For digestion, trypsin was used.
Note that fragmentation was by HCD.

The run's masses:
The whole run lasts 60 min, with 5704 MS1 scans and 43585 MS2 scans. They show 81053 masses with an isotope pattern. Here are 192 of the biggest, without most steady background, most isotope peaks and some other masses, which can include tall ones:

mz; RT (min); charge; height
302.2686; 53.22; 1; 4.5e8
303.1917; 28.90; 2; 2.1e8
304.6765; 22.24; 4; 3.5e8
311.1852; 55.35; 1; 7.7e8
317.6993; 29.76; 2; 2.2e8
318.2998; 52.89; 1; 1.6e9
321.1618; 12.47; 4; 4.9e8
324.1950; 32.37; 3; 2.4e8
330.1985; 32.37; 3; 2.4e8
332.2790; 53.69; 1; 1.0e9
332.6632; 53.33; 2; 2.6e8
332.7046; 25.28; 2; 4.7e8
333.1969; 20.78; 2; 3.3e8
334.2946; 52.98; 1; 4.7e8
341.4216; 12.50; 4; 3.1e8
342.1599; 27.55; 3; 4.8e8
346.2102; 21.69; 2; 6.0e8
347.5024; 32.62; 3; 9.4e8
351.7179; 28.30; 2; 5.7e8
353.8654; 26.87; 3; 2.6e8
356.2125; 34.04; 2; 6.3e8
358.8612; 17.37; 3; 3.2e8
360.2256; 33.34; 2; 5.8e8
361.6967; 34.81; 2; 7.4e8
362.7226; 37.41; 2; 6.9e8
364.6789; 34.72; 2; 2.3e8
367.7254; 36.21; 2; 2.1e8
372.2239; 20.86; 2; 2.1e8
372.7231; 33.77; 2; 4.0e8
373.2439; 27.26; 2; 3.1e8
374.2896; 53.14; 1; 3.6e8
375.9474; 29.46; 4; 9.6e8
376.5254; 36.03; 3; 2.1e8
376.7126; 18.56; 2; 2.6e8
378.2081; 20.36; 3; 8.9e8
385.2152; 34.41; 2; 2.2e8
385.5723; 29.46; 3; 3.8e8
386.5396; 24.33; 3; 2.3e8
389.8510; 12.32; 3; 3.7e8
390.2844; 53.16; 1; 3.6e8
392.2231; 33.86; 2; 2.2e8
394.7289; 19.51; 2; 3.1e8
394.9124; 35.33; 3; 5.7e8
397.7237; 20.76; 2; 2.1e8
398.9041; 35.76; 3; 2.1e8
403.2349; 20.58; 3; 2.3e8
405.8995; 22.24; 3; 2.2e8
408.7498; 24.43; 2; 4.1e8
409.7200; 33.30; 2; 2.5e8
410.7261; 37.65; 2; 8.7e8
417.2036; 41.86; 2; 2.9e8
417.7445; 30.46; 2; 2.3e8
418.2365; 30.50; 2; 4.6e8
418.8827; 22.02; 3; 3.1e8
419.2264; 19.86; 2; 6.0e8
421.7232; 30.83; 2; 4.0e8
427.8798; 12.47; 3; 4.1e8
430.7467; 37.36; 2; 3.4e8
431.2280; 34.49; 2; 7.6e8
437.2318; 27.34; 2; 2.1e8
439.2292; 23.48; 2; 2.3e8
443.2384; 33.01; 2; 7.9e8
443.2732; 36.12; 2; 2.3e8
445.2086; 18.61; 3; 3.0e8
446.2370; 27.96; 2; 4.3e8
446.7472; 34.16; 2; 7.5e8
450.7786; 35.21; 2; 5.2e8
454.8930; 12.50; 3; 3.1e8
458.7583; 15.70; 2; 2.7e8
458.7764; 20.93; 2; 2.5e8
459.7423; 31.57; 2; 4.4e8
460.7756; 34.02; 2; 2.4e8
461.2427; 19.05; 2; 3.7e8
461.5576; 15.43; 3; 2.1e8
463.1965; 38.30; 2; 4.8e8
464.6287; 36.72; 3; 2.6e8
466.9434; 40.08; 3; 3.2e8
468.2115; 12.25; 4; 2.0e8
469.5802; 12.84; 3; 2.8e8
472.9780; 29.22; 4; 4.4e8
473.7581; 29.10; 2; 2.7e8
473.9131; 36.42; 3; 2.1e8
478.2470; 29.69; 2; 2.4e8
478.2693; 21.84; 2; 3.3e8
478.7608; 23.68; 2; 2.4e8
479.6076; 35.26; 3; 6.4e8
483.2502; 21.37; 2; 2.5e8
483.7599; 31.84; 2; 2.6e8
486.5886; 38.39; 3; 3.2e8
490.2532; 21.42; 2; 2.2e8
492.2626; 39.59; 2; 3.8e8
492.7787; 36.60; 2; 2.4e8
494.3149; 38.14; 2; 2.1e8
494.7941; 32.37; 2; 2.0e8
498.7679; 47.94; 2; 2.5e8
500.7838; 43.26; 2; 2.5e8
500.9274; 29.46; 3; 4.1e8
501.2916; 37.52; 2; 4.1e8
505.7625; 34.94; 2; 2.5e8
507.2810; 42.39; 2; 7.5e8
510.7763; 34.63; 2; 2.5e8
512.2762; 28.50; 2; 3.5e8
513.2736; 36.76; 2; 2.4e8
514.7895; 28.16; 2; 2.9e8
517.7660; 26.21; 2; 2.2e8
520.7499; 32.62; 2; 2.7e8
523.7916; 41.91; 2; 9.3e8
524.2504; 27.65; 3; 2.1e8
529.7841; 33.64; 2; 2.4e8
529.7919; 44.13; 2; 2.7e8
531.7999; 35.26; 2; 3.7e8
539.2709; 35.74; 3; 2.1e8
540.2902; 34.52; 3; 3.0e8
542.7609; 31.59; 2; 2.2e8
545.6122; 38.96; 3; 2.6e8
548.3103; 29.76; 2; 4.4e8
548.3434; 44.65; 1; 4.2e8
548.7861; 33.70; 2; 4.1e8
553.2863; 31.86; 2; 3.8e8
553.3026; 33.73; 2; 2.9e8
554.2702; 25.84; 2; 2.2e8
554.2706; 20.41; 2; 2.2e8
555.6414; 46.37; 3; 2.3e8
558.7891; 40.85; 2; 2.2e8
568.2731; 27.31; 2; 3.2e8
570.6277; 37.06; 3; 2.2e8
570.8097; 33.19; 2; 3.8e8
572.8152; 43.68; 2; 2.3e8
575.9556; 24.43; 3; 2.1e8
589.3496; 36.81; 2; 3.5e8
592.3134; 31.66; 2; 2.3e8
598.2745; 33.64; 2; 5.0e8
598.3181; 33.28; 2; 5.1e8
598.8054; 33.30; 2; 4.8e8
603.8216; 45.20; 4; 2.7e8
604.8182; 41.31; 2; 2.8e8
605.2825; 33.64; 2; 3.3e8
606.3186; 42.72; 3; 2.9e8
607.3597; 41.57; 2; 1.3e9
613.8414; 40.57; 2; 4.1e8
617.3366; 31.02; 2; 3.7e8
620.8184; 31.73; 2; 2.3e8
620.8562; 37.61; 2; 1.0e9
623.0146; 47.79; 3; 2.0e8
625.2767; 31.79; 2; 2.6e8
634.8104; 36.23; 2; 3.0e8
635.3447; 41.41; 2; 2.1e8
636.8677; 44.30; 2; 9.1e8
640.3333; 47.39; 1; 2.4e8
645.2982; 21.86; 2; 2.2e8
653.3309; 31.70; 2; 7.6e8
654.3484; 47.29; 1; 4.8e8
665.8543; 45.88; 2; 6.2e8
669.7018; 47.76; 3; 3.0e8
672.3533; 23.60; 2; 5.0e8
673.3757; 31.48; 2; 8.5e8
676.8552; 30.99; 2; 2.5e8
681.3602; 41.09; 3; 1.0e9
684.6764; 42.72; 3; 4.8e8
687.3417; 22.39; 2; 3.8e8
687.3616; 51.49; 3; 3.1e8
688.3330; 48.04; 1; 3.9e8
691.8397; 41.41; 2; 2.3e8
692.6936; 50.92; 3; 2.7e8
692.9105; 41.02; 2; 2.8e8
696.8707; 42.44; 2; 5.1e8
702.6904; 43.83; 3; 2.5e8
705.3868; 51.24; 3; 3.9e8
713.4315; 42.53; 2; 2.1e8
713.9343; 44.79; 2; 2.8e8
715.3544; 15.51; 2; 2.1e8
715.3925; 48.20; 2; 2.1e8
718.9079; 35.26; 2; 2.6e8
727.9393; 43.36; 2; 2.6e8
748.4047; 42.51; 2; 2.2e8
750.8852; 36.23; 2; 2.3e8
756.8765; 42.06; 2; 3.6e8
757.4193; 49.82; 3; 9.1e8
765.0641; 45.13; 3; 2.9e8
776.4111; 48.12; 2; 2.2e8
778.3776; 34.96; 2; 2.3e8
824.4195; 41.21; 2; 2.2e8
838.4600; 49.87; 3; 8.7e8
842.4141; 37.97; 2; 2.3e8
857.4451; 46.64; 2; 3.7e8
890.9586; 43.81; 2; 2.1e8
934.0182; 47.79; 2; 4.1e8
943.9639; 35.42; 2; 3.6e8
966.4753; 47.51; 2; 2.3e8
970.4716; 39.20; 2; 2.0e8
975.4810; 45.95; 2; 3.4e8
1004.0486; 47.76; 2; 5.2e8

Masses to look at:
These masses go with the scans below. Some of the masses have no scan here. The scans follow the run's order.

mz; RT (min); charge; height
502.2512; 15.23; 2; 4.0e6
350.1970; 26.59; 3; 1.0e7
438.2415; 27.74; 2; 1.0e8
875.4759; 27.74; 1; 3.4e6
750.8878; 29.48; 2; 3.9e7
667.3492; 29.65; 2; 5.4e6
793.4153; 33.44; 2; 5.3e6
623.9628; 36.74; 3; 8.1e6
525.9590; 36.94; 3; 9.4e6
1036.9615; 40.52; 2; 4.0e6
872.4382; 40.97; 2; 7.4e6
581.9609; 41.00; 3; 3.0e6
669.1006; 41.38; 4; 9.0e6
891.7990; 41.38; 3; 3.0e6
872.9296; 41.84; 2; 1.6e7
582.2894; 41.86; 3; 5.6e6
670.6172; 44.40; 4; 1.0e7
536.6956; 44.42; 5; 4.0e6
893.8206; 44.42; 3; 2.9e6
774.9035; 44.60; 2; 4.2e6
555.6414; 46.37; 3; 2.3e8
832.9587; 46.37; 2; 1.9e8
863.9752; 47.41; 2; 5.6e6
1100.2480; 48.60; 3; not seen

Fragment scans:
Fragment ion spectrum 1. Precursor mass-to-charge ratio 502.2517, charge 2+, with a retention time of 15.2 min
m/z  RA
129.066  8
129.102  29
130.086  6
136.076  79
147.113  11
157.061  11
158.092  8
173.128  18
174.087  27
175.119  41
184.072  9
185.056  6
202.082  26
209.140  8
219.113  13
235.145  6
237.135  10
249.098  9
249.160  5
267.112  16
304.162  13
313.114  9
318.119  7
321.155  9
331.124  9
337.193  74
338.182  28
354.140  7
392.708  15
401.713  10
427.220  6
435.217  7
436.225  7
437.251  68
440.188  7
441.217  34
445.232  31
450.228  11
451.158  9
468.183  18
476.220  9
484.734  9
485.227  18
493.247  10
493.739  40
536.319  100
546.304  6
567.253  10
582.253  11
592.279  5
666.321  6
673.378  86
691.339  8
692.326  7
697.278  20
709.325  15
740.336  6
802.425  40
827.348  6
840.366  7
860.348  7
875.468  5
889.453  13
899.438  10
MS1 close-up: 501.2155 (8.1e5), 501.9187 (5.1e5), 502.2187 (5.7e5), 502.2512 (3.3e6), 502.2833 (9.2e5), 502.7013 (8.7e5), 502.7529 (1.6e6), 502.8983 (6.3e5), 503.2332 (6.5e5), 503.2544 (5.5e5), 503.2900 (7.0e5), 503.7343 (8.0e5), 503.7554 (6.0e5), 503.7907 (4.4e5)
Ion assignments: {"175.119": "y1", "338.182": "y2", "437.251": "y3", "536.319": "y4", "673.378": "y5", "337.193": "y5(2+)", "802.425": "y6", "401.713": "y6(2+)", "889.453": "y7", "445.232": "y7(2+)", "202.082": "b2", "331.124": "b3", "468.183": "b4", "567.253": "b5", "666.321": "b6", "158.092": "y1-NH3", "321.155": "y2-NH3", "392.708": "y6-H2O(2+)", "436.225": "y7-H2O(2+)", "184.072": "b2-H2O", "185.056": "b2-NH3", "313.114": "b3-H2O", "451.158": "b4-NH3", "174.087": "a2", "440.188": "a4", "493.247": "prec-H2O(2+)", "493.739": "prec-NH3(2+)", "209.140": "int HV-CO", "237.135": "int HV", "354.140": "int SEH", "136.076": "Imm-Y"}
Plausible peptides:
#1 NSEHVVYR | 99%

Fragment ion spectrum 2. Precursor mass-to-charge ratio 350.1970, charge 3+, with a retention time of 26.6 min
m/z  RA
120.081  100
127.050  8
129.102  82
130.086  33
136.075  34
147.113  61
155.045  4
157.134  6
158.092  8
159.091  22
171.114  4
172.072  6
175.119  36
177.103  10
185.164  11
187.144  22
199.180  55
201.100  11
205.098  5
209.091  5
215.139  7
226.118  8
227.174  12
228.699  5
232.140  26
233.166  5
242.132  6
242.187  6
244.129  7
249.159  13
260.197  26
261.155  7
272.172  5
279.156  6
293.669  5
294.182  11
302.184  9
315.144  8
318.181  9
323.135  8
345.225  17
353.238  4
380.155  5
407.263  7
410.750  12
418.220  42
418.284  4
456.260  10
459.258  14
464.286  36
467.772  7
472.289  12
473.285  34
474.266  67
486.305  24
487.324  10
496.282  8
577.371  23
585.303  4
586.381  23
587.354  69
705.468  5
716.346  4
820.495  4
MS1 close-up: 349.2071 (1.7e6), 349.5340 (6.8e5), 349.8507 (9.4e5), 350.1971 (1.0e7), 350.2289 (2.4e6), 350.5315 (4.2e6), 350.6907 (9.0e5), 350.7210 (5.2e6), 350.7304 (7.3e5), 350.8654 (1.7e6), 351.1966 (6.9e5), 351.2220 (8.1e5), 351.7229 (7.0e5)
Ion assignments: {"147.113": "y1", "260.197": "y2", "407.263": "y3", "464.286": "y4", "577.371": "y5", "705.468": "y6", "353.238": "y6(2+)", "820.495": "y7", "410.750": "y7(2+)", "467.772": "y8(2+)", "496.282": "y9(2+)", "585.303": "b6", "129.102": "y1-H2O", "130.086": "y1-NH3", "242.187": "y2-H2O", "459.258": "y8-NH3(2+)", "201.100": "a3", "318.181": "int LGF", "120.081": "Imm-F"}
Plausible peptides:
#1 GGNDKLGFIK | 99%

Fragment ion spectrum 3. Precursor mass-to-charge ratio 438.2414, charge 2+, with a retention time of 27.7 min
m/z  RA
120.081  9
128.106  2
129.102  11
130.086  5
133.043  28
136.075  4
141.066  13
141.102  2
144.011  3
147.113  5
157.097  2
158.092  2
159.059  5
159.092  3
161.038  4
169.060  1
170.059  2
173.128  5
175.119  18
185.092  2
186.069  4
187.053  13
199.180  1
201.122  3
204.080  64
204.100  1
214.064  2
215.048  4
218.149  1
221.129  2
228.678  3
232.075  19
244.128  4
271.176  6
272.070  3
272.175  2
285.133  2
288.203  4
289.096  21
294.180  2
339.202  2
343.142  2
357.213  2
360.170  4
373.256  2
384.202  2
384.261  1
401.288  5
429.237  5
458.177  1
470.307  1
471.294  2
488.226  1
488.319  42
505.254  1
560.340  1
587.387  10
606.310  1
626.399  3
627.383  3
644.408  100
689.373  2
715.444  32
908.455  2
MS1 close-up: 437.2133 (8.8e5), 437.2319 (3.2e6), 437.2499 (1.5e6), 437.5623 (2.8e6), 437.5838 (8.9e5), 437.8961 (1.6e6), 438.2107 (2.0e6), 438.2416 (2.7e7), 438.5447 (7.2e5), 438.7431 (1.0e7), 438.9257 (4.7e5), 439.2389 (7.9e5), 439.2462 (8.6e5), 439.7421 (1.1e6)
Ion assignments: {"175.119": "y1", "288.203": "y2", "401.288": "y3", "488.319": "y4", "587.387": "y5", "644.408": "y6", "715.444": "y7", "232.075": "b2", "289.096": "b3", "158.092": "y1-NH3", "271.176": "y2-NH3", "384.261": "y3-NH3", "470.307": "y4-H2O", "471.294": "y4-NH3", "626.399": "y6-H2O", "627.383": "y6-NH3", "214.064": "b2-H2O", "133.043": "a1", "204.080": "a2", "429.237": "prec-H2O(2+)", "129.102": "int GV-CO", "157.097": "int GV", "173.128": "int SL-CO", "201.122": "int SL", "244.128": "int GVS", "357.213": "int GVSL"}
Plausible peptides:
#1 C(cam)AGVSLIR | 99%

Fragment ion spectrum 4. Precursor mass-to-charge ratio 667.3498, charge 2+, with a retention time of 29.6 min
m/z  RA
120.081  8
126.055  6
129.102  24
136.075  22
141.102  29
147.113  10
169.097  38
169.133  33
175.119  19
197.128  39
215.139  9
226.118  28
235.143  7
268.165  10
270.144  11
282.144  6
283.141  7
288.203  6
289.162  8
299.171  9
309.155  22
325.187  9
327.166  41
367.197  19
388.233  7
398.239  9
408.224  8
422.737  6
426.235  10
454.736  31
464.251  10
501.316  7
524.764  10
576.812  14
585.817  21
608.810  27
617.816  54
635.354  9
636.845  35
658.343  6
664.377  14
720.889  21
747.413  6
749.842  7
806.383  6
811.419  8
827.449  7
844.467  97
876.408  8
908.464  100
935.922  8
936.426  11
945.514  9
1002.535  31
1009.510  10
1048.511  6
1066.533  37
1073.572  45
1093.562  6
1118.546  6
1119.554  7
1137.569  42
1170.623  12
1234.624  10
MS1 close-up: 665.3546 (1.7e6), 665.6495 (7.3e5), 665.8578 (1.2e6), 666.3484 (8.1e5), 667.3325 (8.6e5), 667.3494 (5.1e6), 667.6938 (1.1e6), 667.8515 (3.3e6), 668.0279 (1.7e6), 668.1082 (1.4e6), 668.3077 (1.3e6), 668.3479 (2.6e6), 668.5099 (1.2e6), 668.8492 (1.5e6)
Ion assignments: {"175.119": "y1", "289.162": "y2", "388.233": "y3", "501.316": "y4", "664.377": "y5", "811.419": "y6", "908.464": "y7", "454.736": "y7(2+)", "1009.510": "y8", "1066.533": "y9", "1137.569": "y10", "1234.624": "y11", "617.816": "y11(2+)", "197.128": "b2", "268.165": "b3", "325.187": "b4", "426.235": "b5", "747.413": "y6-CH4SO", "844.467": "y7-CH4SO", "422.737": "y7-CH4SO(2+)", "945.514": "y8-CH4SO", "1002.535": "y9-CH4SO", "524.764": "y9-H2O(2+)", "1073.572": "y10-CH4SO", "1119.554": "y10-H2O", "1170.623": "y11-CH4SO", "585.817": "y11-CH4SO(2+)", "608.810": "y11-H2O(2+)", "408.224": "b5-H2O", "169.133": "a2", "398.239": "a5", "635.354": "prec-CH4SO(2+)", "658.343": "prec-H2O(2+)", "141.102": "int PA-CO", "169.097": "int PA", "226.118": "int PAG", "327.166": "int PAGT", "136.075": "Imm-Y"}
Plausible peptides:
#1 VPAGTPM(ox)YLVNR | 99%

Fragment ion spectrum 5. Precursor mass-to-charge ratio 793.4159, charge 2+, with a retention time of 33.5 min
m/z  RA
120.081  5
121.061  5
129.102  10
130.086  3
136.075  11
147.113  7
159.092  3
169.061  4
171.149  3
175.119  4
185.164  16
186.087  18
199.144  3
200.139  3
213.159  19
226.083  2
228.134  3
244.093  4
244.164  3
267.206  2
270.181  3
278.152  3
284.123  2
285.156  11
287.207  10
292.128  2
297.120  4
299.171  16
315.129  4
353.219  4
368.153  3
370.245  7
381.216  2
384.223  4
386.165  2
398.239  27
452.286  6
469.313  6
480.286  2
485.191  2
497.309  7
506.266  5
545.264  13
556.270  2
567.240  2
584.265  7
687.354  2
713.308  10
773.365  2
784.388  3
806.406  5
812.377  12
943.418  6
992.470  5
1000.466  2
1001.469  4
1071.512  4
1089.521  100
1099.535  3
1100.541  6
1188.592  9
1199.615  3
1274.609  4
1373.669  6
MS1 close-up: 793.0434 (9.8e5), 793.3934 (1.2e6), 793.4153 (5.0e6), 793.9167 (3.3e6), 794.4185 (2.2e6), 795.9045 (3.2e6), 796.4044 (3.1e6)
Ion assignments: {"147.113": "y1", "278.152": "y2", "506.266": "y4", "806.406": "y7", "992.470": "y9", "1089.521": "y10", "545.264": "y10(2+)", "1188.592": "y11", "1373.669": "y13", "213.159": "b2", "270.181": "b3", "398.239": "b4", "497.309": "b5", "129.102": "y1-H2O", "130.086": "y1-NH3", "1071.512": "y10-H2O", "381.216": "b4-NH3", "480.286": "b5-NH3", "185.164": "a2", "370.245": "a4", "469.313": "a5", "186.087": "int GQ", "200.139": "int QV-CO", "228.134": "int QV", "284.123": "int PGE", "285.156": "int GQV", "299.171": "int LGQ", "584.265": "int PGESNV"}
Plausible peptides:
#1 VLGQVPGESNVEVMK | 99%

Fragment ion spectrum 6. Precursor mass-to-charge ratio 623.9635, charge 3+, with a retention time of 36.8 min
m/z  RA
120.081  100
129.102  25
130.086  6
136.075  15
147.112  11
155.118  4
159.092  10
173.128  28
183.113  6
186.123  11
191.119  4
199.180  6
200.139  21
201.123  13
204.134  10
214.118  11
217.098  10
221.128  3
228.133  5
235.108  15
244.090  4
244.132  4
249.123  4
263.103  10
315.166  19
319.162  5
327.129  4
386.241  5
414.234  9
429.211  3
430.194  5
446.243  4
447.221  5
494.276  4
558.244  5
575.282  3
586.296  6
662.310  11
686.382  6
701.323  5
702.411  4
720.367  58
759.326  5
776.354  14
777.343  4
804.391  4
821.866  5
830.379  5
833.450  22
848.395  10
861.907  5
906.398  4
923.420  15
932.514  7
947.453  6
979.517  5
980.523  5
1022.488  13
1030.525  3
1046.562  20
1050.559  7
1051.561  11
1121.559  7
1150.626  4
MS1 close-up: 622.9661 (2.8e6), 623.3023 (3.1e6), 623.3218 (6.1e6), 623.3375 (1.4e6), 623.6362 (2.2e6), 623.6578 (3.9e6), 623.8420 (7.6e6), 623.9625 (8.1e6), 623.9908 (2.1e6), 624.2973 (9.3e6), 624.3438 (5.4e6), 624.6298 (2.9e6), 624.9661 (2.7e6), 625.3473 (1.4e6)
Ion assignments: {"147.112": "y1", "204.134": "y2", "319.162": "y3", "447.221": "y4", "575.282": "y5", "662.310": "y6", "776.354": "y7", "923.420": "y8", "1022.488": "y9", "1121.559": "y10", "804.391": "y14(2+)", "861.907": "y15(2+)", "263.103": "b2", "848.395": "b7", "947.453": "b8", "129.102": "y1-H2O", "130.086": "y1-NH3", "186.123": "y2-H2O", "429.211": "y4-H2O", "430.194": "y4-NH3", "759.326": "y7-NH3", "906.398": "y8-NH3", "830.379": "b7-H2O", "235.108": "a2", "120.081": "Imm-F", "159.092": "Imm-W"}
Plausible peptides:
#1 FDGWDKVVFNSQQDGK | 99%

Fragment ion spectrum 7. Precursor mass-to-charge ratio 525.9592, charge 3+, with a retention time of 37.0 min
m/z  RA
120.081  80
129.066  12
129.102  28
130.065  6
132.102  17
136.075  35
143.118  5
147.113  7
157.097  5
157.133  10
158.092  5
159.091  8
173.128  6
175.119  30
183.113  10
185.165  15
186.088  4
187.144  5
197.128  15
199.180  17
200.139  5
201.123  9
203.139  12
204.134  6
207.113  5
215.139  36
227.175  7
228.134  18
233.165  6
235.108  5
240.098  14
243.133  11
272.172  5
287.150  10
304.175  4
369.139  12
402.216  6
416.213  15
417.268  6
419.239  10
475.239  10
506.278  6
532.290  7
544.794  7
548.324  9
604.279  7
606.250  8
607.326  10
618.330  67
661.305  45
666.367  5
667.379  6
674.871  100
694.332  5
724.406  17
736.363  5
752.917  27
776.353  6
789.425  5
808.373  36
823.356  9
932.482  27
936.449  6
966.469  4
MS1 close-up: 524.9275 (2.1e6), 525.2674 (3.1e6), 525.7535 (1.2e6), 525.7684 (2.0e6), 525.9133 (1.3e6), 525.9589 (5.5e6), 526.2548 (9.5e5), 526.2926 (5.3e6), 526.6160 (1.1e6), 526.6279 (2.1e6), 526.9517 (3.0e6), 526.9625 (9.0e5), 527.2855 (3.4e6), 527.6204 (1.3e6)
Ion assignments: {"175.119": "y1", "419.239": "y3", "736.363": "y6", "932.482": "y8", "544.794": "y9(2+)", "618.330": "y10(2+)", "674.871": "y11(2+)", "724.406": "y12(2+)", "752.917": "y13(2+)", "129.066": "b2", "228.134": "b3", "158.092": "y1-NH3", "304.175": "y2-H2O", "402.216": "y3-NH3", "200.139": "a3", "129.102": "int GV-CO", "157.097": "int GV", "197.128": "int PV", "215.139": "int VE(me)-CO", "243.133": "int VE(me)", "120.081": "Imm-F"}
Plausible peptides:
#1 AGVIFRPVE(me)SSPFR | 75%
#2 other | 25%

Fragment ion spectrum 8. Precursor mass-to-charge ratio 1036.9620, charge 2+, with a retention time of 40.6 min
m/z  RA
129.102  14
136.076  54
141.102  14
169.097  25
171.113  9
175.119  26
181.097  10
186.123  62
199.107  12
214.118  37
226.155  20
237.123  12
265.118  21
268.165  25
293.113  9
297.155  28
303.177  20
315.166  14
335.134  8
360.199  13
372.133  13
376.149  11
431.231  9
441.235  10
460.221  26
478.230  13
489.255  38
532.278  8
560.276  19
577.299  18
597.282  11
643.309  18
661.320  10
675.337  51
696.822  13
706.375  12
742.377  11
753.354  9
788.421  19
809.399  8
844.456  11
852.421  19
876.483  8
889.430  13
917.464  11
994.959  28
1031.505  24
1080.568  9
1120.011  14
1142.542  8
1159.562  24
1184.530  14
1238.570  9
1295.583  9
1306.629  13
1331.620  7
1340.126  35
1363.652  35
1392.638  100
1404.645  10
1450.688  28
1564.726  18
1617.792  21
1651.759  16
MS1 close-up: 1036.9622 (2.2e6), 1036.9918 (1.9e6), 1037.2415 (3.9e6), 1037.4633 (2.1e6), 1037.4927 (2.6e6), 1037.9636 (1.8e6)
Ion assignments: {"175.119": "y1", "303.177": "y2", "489.255": "y3", "675.337": "y4", "788.421": "y5", "917.464": "y6", "1031.505": "y7", "1159.562": "y8", "1306.629": "y9", "1363.652": "y10", "1450.688": "y11", "1564.726": "y12", "1651.759": "y13", "335.134": "b3", "1142.542": "y8-NH3", "136.076": "Imm-Y"}
Plausible peptides:
#1 YGNSSNSGFQNEIWWQR | 99%

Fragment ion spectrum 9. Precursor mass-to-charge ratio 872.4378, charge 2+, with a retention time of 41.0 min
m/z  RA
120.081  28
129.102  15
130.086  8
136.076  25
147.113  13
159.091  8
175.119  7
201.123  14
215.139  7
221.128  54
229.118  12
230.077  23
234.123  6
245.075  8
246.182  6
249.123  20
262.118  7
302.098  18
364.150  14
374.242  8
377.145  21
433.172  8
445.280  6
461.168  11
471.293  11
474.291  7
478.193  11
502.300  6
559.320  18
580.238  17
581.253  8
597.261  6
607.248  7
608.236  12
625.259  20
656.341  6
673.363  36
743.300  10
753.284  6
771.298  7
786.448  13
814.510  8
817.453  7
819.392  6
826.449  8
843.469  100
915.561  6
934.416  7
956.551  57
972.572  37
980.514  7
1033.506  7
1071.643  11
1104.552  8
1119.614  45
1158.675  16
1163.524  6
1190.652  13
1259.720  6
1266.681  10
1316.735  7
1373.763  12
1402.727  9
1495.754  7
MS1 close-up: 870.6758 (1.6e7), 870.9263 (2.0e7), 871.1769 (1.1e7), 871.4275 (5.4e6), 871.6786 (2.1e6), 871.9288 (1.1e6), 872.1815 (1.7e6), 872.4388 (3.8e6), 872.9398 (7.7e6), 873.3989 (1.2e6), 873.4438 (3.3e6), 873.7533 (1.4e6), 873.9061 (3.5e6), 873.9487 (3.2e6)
Ion assignments: {"147.113": "y1", "246.182": "y2", "374.242": "y3", "445.280": "y4", "502.300": "y5", "559.320": "y6", "673.363": "y7", "786.448": "y8", "843.469": "y9", "956.551": "y10", "1119.614": "y11", "1266.681": "y12", "1495.754": "y14", "249.123": "b2", "364.150": "b3", "478.193": "b4", "625.259": "b5", "129.102": "y1-H2O", "130.086": "y1-NH3", "656.341": "y7-NH3", "826.449": "y9-NH3", "461.168": "b4-NH3", "607.248": "b5-H2O", "608.236": "b5-NH3", "771.298": "b6-NH3", "221.128": "a2", "230.077": "int DN", "234.123": "int NF-CO", "262.118": "int NF", "377.145": "int FDN", "120.081": "Imm-F", "136.076": "Imm-Y"}
Plausible peptides:
#1 TFDNFYIGINGGAQVK | 99%

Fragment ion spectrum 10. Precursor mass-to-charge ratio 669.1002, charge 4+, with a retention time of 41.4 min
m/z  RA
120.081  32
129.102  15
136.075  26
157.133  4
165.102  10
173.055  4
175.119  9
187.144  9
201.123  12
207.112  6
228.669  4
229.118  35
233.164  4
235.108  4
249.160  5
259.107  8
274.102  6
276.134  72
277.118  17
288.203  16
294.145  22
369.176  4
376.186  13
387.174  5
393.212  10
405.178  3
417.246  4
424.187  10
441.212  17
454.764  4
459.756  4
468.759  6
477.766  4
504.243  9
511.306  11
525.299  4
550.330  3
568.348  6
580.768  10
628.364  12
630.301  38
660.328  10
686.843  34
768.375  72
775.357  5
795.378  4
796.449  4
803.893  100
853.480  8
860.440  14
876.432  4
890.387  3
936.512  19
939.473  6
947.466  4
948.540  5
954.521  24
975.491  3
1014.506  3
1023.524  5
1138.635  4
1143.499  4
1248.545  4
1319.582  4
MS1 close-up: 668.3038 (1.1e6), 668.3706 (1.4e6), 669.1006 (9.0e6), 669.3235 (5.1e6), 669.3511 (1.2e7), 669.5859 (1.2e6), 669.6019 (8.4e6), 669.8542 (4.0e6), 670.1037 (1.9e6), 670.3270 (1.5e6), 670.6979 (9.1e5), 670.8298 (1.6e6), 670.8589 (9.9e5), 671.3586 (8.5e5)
Ion assignments: {"175.119": "y1", "288.203": "y2", "417.246": "y3", "660.328": "y5", "775.357": "y6", "890.387": "y7", "580.768": "y9(2+)", "630.301": "y10(2+)", "686.843": "y11(2+)", "768.375": "y12(2+)", "803.893": "y13(2+)", "860.440": "y14(2+)", "939.473": "y16(2+)", "1023.524": "y18(2+)", "173.055": "b2", "274.102": "b3", "628.364": "b6", "796.449": "b8", "853.480": "b9", "954.521": "b10", "477.766": "b10(2+)", "1138.635": "b12", "1143.499": "y9-NH3", "795.378": "y13-NH3(2+)", "1014.506": "y18-H2O(2+)", "369.176": "b4-H2O", "936.512": "b10-H2O", "468.759": "b10-H2O(2+)", "525.299": "b11-H2O(2+)", "207.112": "int AY-CO", "235.108": "int AY", "136.075": "Imm-Y"}
Plausible peptides:
#1 GDTIKLPAGTIAYLVNRDDNEELR | 99%

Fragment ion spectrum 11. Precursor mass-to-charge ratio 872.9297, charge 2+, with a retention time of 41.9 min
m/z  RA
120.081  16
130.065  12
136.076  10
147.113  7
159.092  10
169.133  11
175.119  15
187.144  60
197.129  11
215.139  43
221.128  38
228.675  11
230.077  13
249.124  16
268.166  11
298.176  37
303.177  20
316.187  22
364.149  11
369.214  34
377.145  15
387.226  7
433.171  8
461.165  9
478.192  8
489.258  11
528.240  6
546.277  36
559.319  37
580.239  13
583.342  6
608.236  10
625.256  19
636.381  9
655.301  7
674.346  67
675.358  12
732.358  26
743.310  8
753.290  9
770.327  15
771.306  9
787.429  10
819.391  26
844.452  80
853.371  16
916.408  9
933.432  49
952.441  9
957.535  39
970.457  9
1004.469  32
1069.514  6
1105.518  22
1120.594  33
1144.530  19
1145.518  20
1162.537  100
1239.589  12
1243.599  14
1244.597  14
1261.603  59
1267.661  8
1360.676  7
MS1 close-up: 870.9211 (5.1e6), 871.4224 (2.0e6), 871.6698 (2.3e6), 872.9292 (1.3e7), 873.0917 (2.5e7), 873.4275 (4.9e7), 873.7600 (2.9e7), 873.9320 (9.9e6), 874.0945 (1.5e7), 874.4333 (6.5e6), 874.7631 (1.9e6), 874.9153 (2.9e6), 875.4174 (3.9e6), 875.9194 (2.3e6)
Against scan 9, this peptide measures about 0.98 Da heavier. Shared peaks include that scan's b2, b3, b4, b5, y1 and y6. Moved by the same mass: that scan's y7 to 674.346, y8 to 787.429, y9 to 844.452, y10 to 957.535, y11 to 1120.594.
Ion assignments: {"147.113": "y1", "559.319": "y6", "674.346": "y7", "787.429": "y8", "844.452": "y9", "957.535": "y10", "1120.594": "y11", "1267.661": "y12", "249.124": "b2", "364.149": "b3", "478.192": "b4", "625.256": "b5", "461.165": "b4-NH3", "608.236": "b5-NH3", "221.128": "a2", "230.077": "int N(deam)GG", "377.145": "int FDN", "120.081": "Imm-F", "136.076": "Imm-Y"}
Plausible peptides:
#1 TFDNFYIGIN(deam)GGAQVK | 99%

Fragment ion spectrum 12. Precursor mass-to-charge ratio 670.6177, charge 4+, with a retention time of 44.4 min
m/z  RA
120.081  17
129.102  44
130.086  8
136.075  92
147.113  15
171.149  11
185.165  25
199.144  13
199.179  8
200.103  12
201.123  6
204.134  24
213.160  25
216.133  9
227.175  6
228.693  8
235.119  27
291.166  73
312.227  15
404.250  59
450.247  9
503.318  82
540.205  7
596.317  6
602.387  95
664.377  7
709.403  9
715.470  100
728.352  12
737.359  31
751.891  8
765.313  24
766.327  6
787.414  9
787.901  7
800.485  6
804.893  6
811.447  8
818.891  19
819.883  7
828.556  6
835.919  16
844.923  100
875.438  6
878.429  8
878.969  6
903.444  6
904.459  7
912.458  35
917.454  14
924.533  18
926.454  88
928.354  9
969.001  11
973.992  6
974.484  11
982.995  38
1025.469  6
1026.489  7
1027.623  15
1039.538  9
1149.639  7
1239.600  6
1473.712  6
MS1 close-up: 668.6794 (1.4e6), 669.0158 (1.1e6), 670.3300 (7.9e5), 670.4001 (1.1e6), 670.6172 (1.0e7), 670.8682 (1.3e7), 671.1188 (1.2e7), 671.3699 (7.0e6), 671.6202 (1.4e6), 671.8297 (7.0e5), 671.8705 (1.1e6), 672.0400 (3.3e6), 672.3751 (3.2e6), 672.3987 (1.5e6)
Ion assignments: {"147.113": "y1", "204.134": "y2", "291.166": "y3", "404.250": "y4", "503.318": "y5", "602.387": "y6", "715.470": "y7", "828.556": "y8", "216.133": "b2", "450.247": "b4", "664.377": "b6", "811.447": "b7", "924.533": "b8", "1149.639": "b10", "751.891": "b13(2+)", "787.414": "b14(2+)", "844.923": "b15(2+)", "926.454": "b16(2+)", "982.995": "b17(2+)", "1039.538": "b18(2+)", "129.102": "y1-H2O", "130.086": "y1-NH3", "835.919": "b15-H2O(2+)", "917.454": "b16-H2O(2+)", "973.992": "b17-H2O(2+)", "974.484": "b17-NH3(2+)", "171.149": "int VV-CO", "185.165": "int LV-CO", "199.144": "int VV", "199.179": "int IL-CO", "201.123": "int LS", "213.160": "int LV", "227.175": "int IL", "235.119": "int PH", "312.227": "int LVV", "596.317": "int PHTIF", "709.403": "int PHTIFL", "120.081": "Imm-F", "136.075": "Imm-Y"}
Plausible peptides:
#1 SKPHTIFLPQHTDADYILVVLSGK | 99%

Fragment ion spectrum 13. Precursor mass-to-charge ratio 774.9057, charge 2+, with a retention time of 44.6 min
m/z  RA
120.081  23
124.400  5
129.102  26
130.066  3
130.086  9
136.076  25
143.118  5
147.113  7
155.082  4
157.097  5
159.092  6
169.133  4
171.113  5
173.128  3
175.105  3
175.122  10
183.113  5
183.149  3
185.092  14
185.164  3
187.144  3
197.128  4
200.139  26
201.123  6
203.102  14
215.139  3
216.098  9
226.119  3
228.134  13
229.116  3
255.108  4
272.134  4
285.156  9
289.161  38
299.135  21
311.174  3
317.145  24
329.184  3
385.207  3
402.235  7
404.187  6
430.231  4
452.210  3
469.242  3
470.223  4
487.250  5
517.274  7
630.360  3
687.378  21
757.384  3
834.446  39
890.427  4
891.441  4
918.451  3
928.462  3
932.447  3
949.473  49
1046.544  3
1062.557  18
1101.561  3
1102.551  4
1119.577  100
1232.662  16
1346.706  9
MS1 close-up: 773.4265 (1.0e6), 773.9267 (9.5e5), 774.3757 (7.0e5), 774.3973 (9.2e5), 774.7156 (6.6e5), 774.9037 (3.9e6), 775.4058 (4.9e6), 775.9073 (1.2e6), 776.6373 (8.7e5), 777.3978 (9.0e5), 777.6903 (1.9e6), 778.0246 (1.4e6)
Ion assignments: {"289.161": "y2", "404.187": "y3", "517.274": "y4", "630.360": "y5", "687.378": "y6", "834.446": "y7", "949.473": "y8", "1062.557": "y9", "1119.577": "y10", "1232.662": "y11", "1346.706": "y12", "203.102": "b2", "317.145": "b3", "430.231": "b4", "487.250": "b5", "272.134": "y2-NH3", "932.447": "y8-NH3", "1101.561": "y10-H2O", "1102.551": "y10-NH3", "185.092": "b2-H2O", "299.135": "b3-H2O", "469.242": "b5-H2O", "470.223": "b5-NH3", "175.105": "a2", "402.235": "a4", "143.118": "int IG-CO", "171.113": "int IG", "200.139": "int NI-CO", "201.123": "int ID-CO", "216.098": "int TN", "228.134": "int NI", "229.116": "int ID", "285.156": "int NIG", "311.174": "int TNI-H2O", "329.184": "int TNI", "120.081": "Imm-F"}
Plausible peptides:
#1 TTNIGIDFGLLDNR | 99%

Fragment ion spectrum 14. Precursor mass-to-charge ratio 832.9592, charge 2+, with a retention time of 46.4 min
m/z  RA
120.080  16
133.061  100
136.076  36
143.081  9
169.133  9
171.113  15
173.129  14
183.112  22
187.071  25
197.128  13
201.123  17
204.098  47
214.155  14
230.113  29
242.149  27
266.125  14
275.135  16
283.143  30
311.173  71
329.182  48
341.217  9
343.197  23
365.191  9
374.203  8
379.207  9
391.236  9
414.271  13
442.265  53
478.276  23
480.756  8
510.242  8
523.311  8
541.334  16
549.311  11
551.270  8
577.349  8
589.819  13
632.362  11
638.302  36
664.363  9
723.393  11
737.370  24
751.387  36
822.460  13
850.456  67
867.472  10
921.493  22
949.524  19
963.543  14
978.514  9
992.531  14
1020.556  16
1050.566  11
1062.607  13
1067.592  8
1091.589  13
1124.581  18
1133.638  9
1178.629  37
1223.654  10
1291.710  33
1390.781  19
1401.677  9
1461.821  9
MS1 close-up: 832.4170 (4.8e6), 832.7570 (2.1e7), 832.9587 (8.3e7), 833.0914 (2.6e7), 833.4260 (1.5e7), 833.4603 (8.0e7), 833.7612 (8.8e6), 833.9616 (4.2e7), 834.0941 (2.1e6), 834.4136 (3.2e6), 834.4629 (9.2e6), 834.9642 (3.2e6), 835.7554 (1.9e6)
Ion assignments: {"133.061": "y1", "204.098": "y2", "275.135": "y3", "374.203": "y4", "1124.581": "y10", "1223.654": "y11", "201.123": "b2", "329.182": "b3", "442.265": "b4", "541.334": "b5", "1050.566": "b9", "1178.629": "b10", "589.819": "b10(2+)", "1291.710": "b11", "1390.781": "b12", "1461.821": "b13", "187.071": "y2-NH3", "183.112": "b2-H2O", "311.173": "b3-H2O", "173.129": "a2", "414.271": "a4", "143.081": "int AA", "171.113": "int VA", "214.155": "int QL-CO", "230.113": "int TQ", "242.149": "int QL", "266.125": "int HQ", "341.217": "int QLV", "343.197": "int TQL", "365.191": "int VHQ", "379.207": "int HQI", "478.276": "int VHQI", "510.242": "int SWVH", "551.270": "int WVHQ"}
Plausible peptides:
#1 VTQLVSWVHQIVAAN | 99%

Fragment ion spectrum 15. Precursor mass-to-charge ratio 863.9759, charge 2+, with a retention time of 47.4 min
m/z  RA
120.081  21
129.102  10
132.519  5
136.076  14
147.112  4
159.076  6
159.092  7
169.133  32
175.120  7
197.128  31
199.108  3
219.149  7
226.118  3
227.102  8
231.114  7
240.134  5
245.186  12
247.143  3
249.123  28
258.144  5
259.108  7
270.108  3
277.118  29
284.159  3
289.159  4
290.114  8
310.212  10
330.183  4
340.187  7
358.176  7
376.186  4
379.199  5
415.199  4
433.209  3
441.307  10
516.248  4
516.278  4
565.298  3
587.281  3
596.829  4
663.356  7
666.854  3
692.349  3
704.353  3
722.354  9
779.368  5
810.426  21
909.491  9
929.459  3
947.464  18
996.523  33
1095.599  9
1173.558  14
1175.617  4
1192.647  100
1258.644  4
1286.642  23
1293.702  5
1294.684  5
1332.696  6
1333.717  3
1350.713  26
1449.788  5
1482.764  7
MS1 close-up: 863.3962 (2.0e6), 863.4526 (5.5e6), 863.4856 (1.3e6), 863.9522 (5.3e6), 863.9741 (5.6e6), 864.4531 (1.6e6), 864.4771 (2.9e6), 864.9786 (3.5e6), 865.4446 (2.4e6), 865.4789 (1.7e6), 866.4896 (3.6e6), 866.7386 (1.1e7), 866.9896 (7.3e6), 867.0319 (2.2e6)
Ion assignments: {"245.186": "y2", "441.307": "y4", "1350.713": "y13", "722.354": "b6", "779.368": "b7", "947.464": "b9", "1173.558": "b11", "587.281": "b11(2+)", "1286.642": "b12", "692.349": "b13(2+)", "1482.764": "b14", "929.459": "b9-H2O", "1258.644": "a12", "226.118": "int GPA", "310.212": "int LPV", "340.187": "int PEL", "120.081": "Imm-F"}
Plausible peptides:
#1 KTFDMVGPAPELPVIL | 99%

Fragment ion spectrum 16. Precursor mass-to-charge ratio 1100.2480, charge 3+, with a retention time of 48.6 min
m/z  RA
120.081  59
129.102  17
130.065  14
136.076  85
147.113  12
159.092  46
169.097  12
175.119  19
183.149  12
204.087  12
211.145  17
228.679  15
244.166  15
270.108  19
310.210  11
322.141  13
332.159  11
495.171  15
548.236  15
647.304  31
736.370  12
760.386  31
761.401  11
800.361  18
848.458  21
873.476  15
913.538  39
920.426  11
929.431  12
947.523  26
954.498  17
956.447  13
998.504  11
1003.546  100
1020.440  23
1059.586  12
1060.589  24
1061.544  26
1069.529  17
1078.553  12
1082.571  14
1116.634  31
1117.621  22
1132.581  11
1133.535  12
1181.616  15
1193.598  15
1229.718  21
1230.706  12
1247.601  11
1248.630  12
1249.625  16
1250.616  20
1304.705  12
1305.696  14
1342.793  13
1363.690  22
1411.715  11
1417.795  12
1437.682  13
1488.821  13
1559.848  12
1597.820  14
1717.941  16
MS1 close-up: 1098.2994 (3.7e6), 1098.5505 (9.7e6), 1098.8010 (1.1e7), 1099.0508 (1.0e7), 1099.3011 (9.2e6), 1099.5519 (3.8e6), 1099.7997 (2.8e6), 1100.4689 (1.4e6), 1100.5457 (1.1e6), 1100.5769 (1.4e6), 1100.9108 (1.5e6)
Ion assignments: {"147.113": "y1", "244.166": "y2", "1003.546": "y9", "1116.634": "y10", "1229.718": "y11", "1342.793": "y12", "322.141": "b3", "848.458": "b8", "947.523": "b9", "1078.553": "b10", "1193.598": "b11", "1250.616": "b12", "1363.690": "b13", "929.431": "b17(2+)", "129.102": "y1-H2O", "1597.820": "y29-NH3(2+)", "1061.544": "b10-NH3", "920.426": "b17-H2O(2+)", "169.097": "int PA", "183.149": "int IP-CO", "211.145": "int IP", "310.210": "int VLP", "332.159": "int PAY", "495.171": "int TYDD", "548.236": "int PAYSE", "647.304": "int PAYSEV", "120.081": "Imm-F", "136.076": "Imm-Y"}
Plausible peptides:
#1 SSFVADKIVMDGLTYDDVLLIPAYSEVLPK | 90%

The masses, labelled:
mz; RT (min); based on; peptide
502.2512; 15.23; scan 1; NSEHVVYR
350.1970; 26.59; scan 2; GGNDKLGFIK
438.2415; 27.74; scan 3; C(cam)AGVSLIR
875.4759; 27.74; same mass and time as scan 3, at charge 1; C(cam)AGVSLIR
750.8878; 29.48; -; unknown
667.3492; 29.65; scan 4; VPAGTPM(ox)YLVNR
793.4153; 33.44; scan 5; VLGQVPGESNVEVMK
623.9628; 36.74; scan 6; FDGWDKVVFNSQQDGK
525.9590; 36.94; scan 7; AGVIFRPVE(me)SSPFR (uncertain)
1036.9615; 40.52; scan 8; YGNSSNSGFQNEIWWQR
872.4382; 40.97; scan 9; TFDNFYIGINGGAQVK
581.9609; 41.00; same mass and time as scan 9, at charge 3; TFDNFYIGINGGAQVK
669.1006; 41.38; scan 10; GDTIKLPAGTIAYLVNRDDNEELR
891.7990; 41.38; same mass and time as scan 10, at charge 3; GDTIKLPAGTIAYLVNRDDNEELR
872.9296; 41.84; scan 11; TFDNFYIGIN(deam)GGAQVK
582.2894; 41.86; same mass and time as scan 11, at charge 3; TFDNFYIGIN(deam)GGAQVK
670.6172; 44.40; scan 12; SKPHTIFLPQHTDADYILVVLSGK
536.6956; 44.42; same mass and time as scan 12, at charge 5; SKPHTIFLPQHTDADYILVVLSGK
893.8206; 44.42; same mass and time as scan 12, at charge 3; SKPHTIFLPQHTDADYILVVLSGK
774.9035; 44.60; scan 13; TTNIGIDFGLLDNR
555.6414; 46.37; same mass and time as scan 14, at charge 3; VTQLVSWVHQIVAAN
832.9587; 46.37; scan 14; VTQLVSWVHQIVAAN
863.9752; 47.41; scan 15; KTFDMVGPAPELPVIL
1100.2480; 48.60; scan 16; SSFVADKIVMDGLTYDDVLLIPAYSEVLPK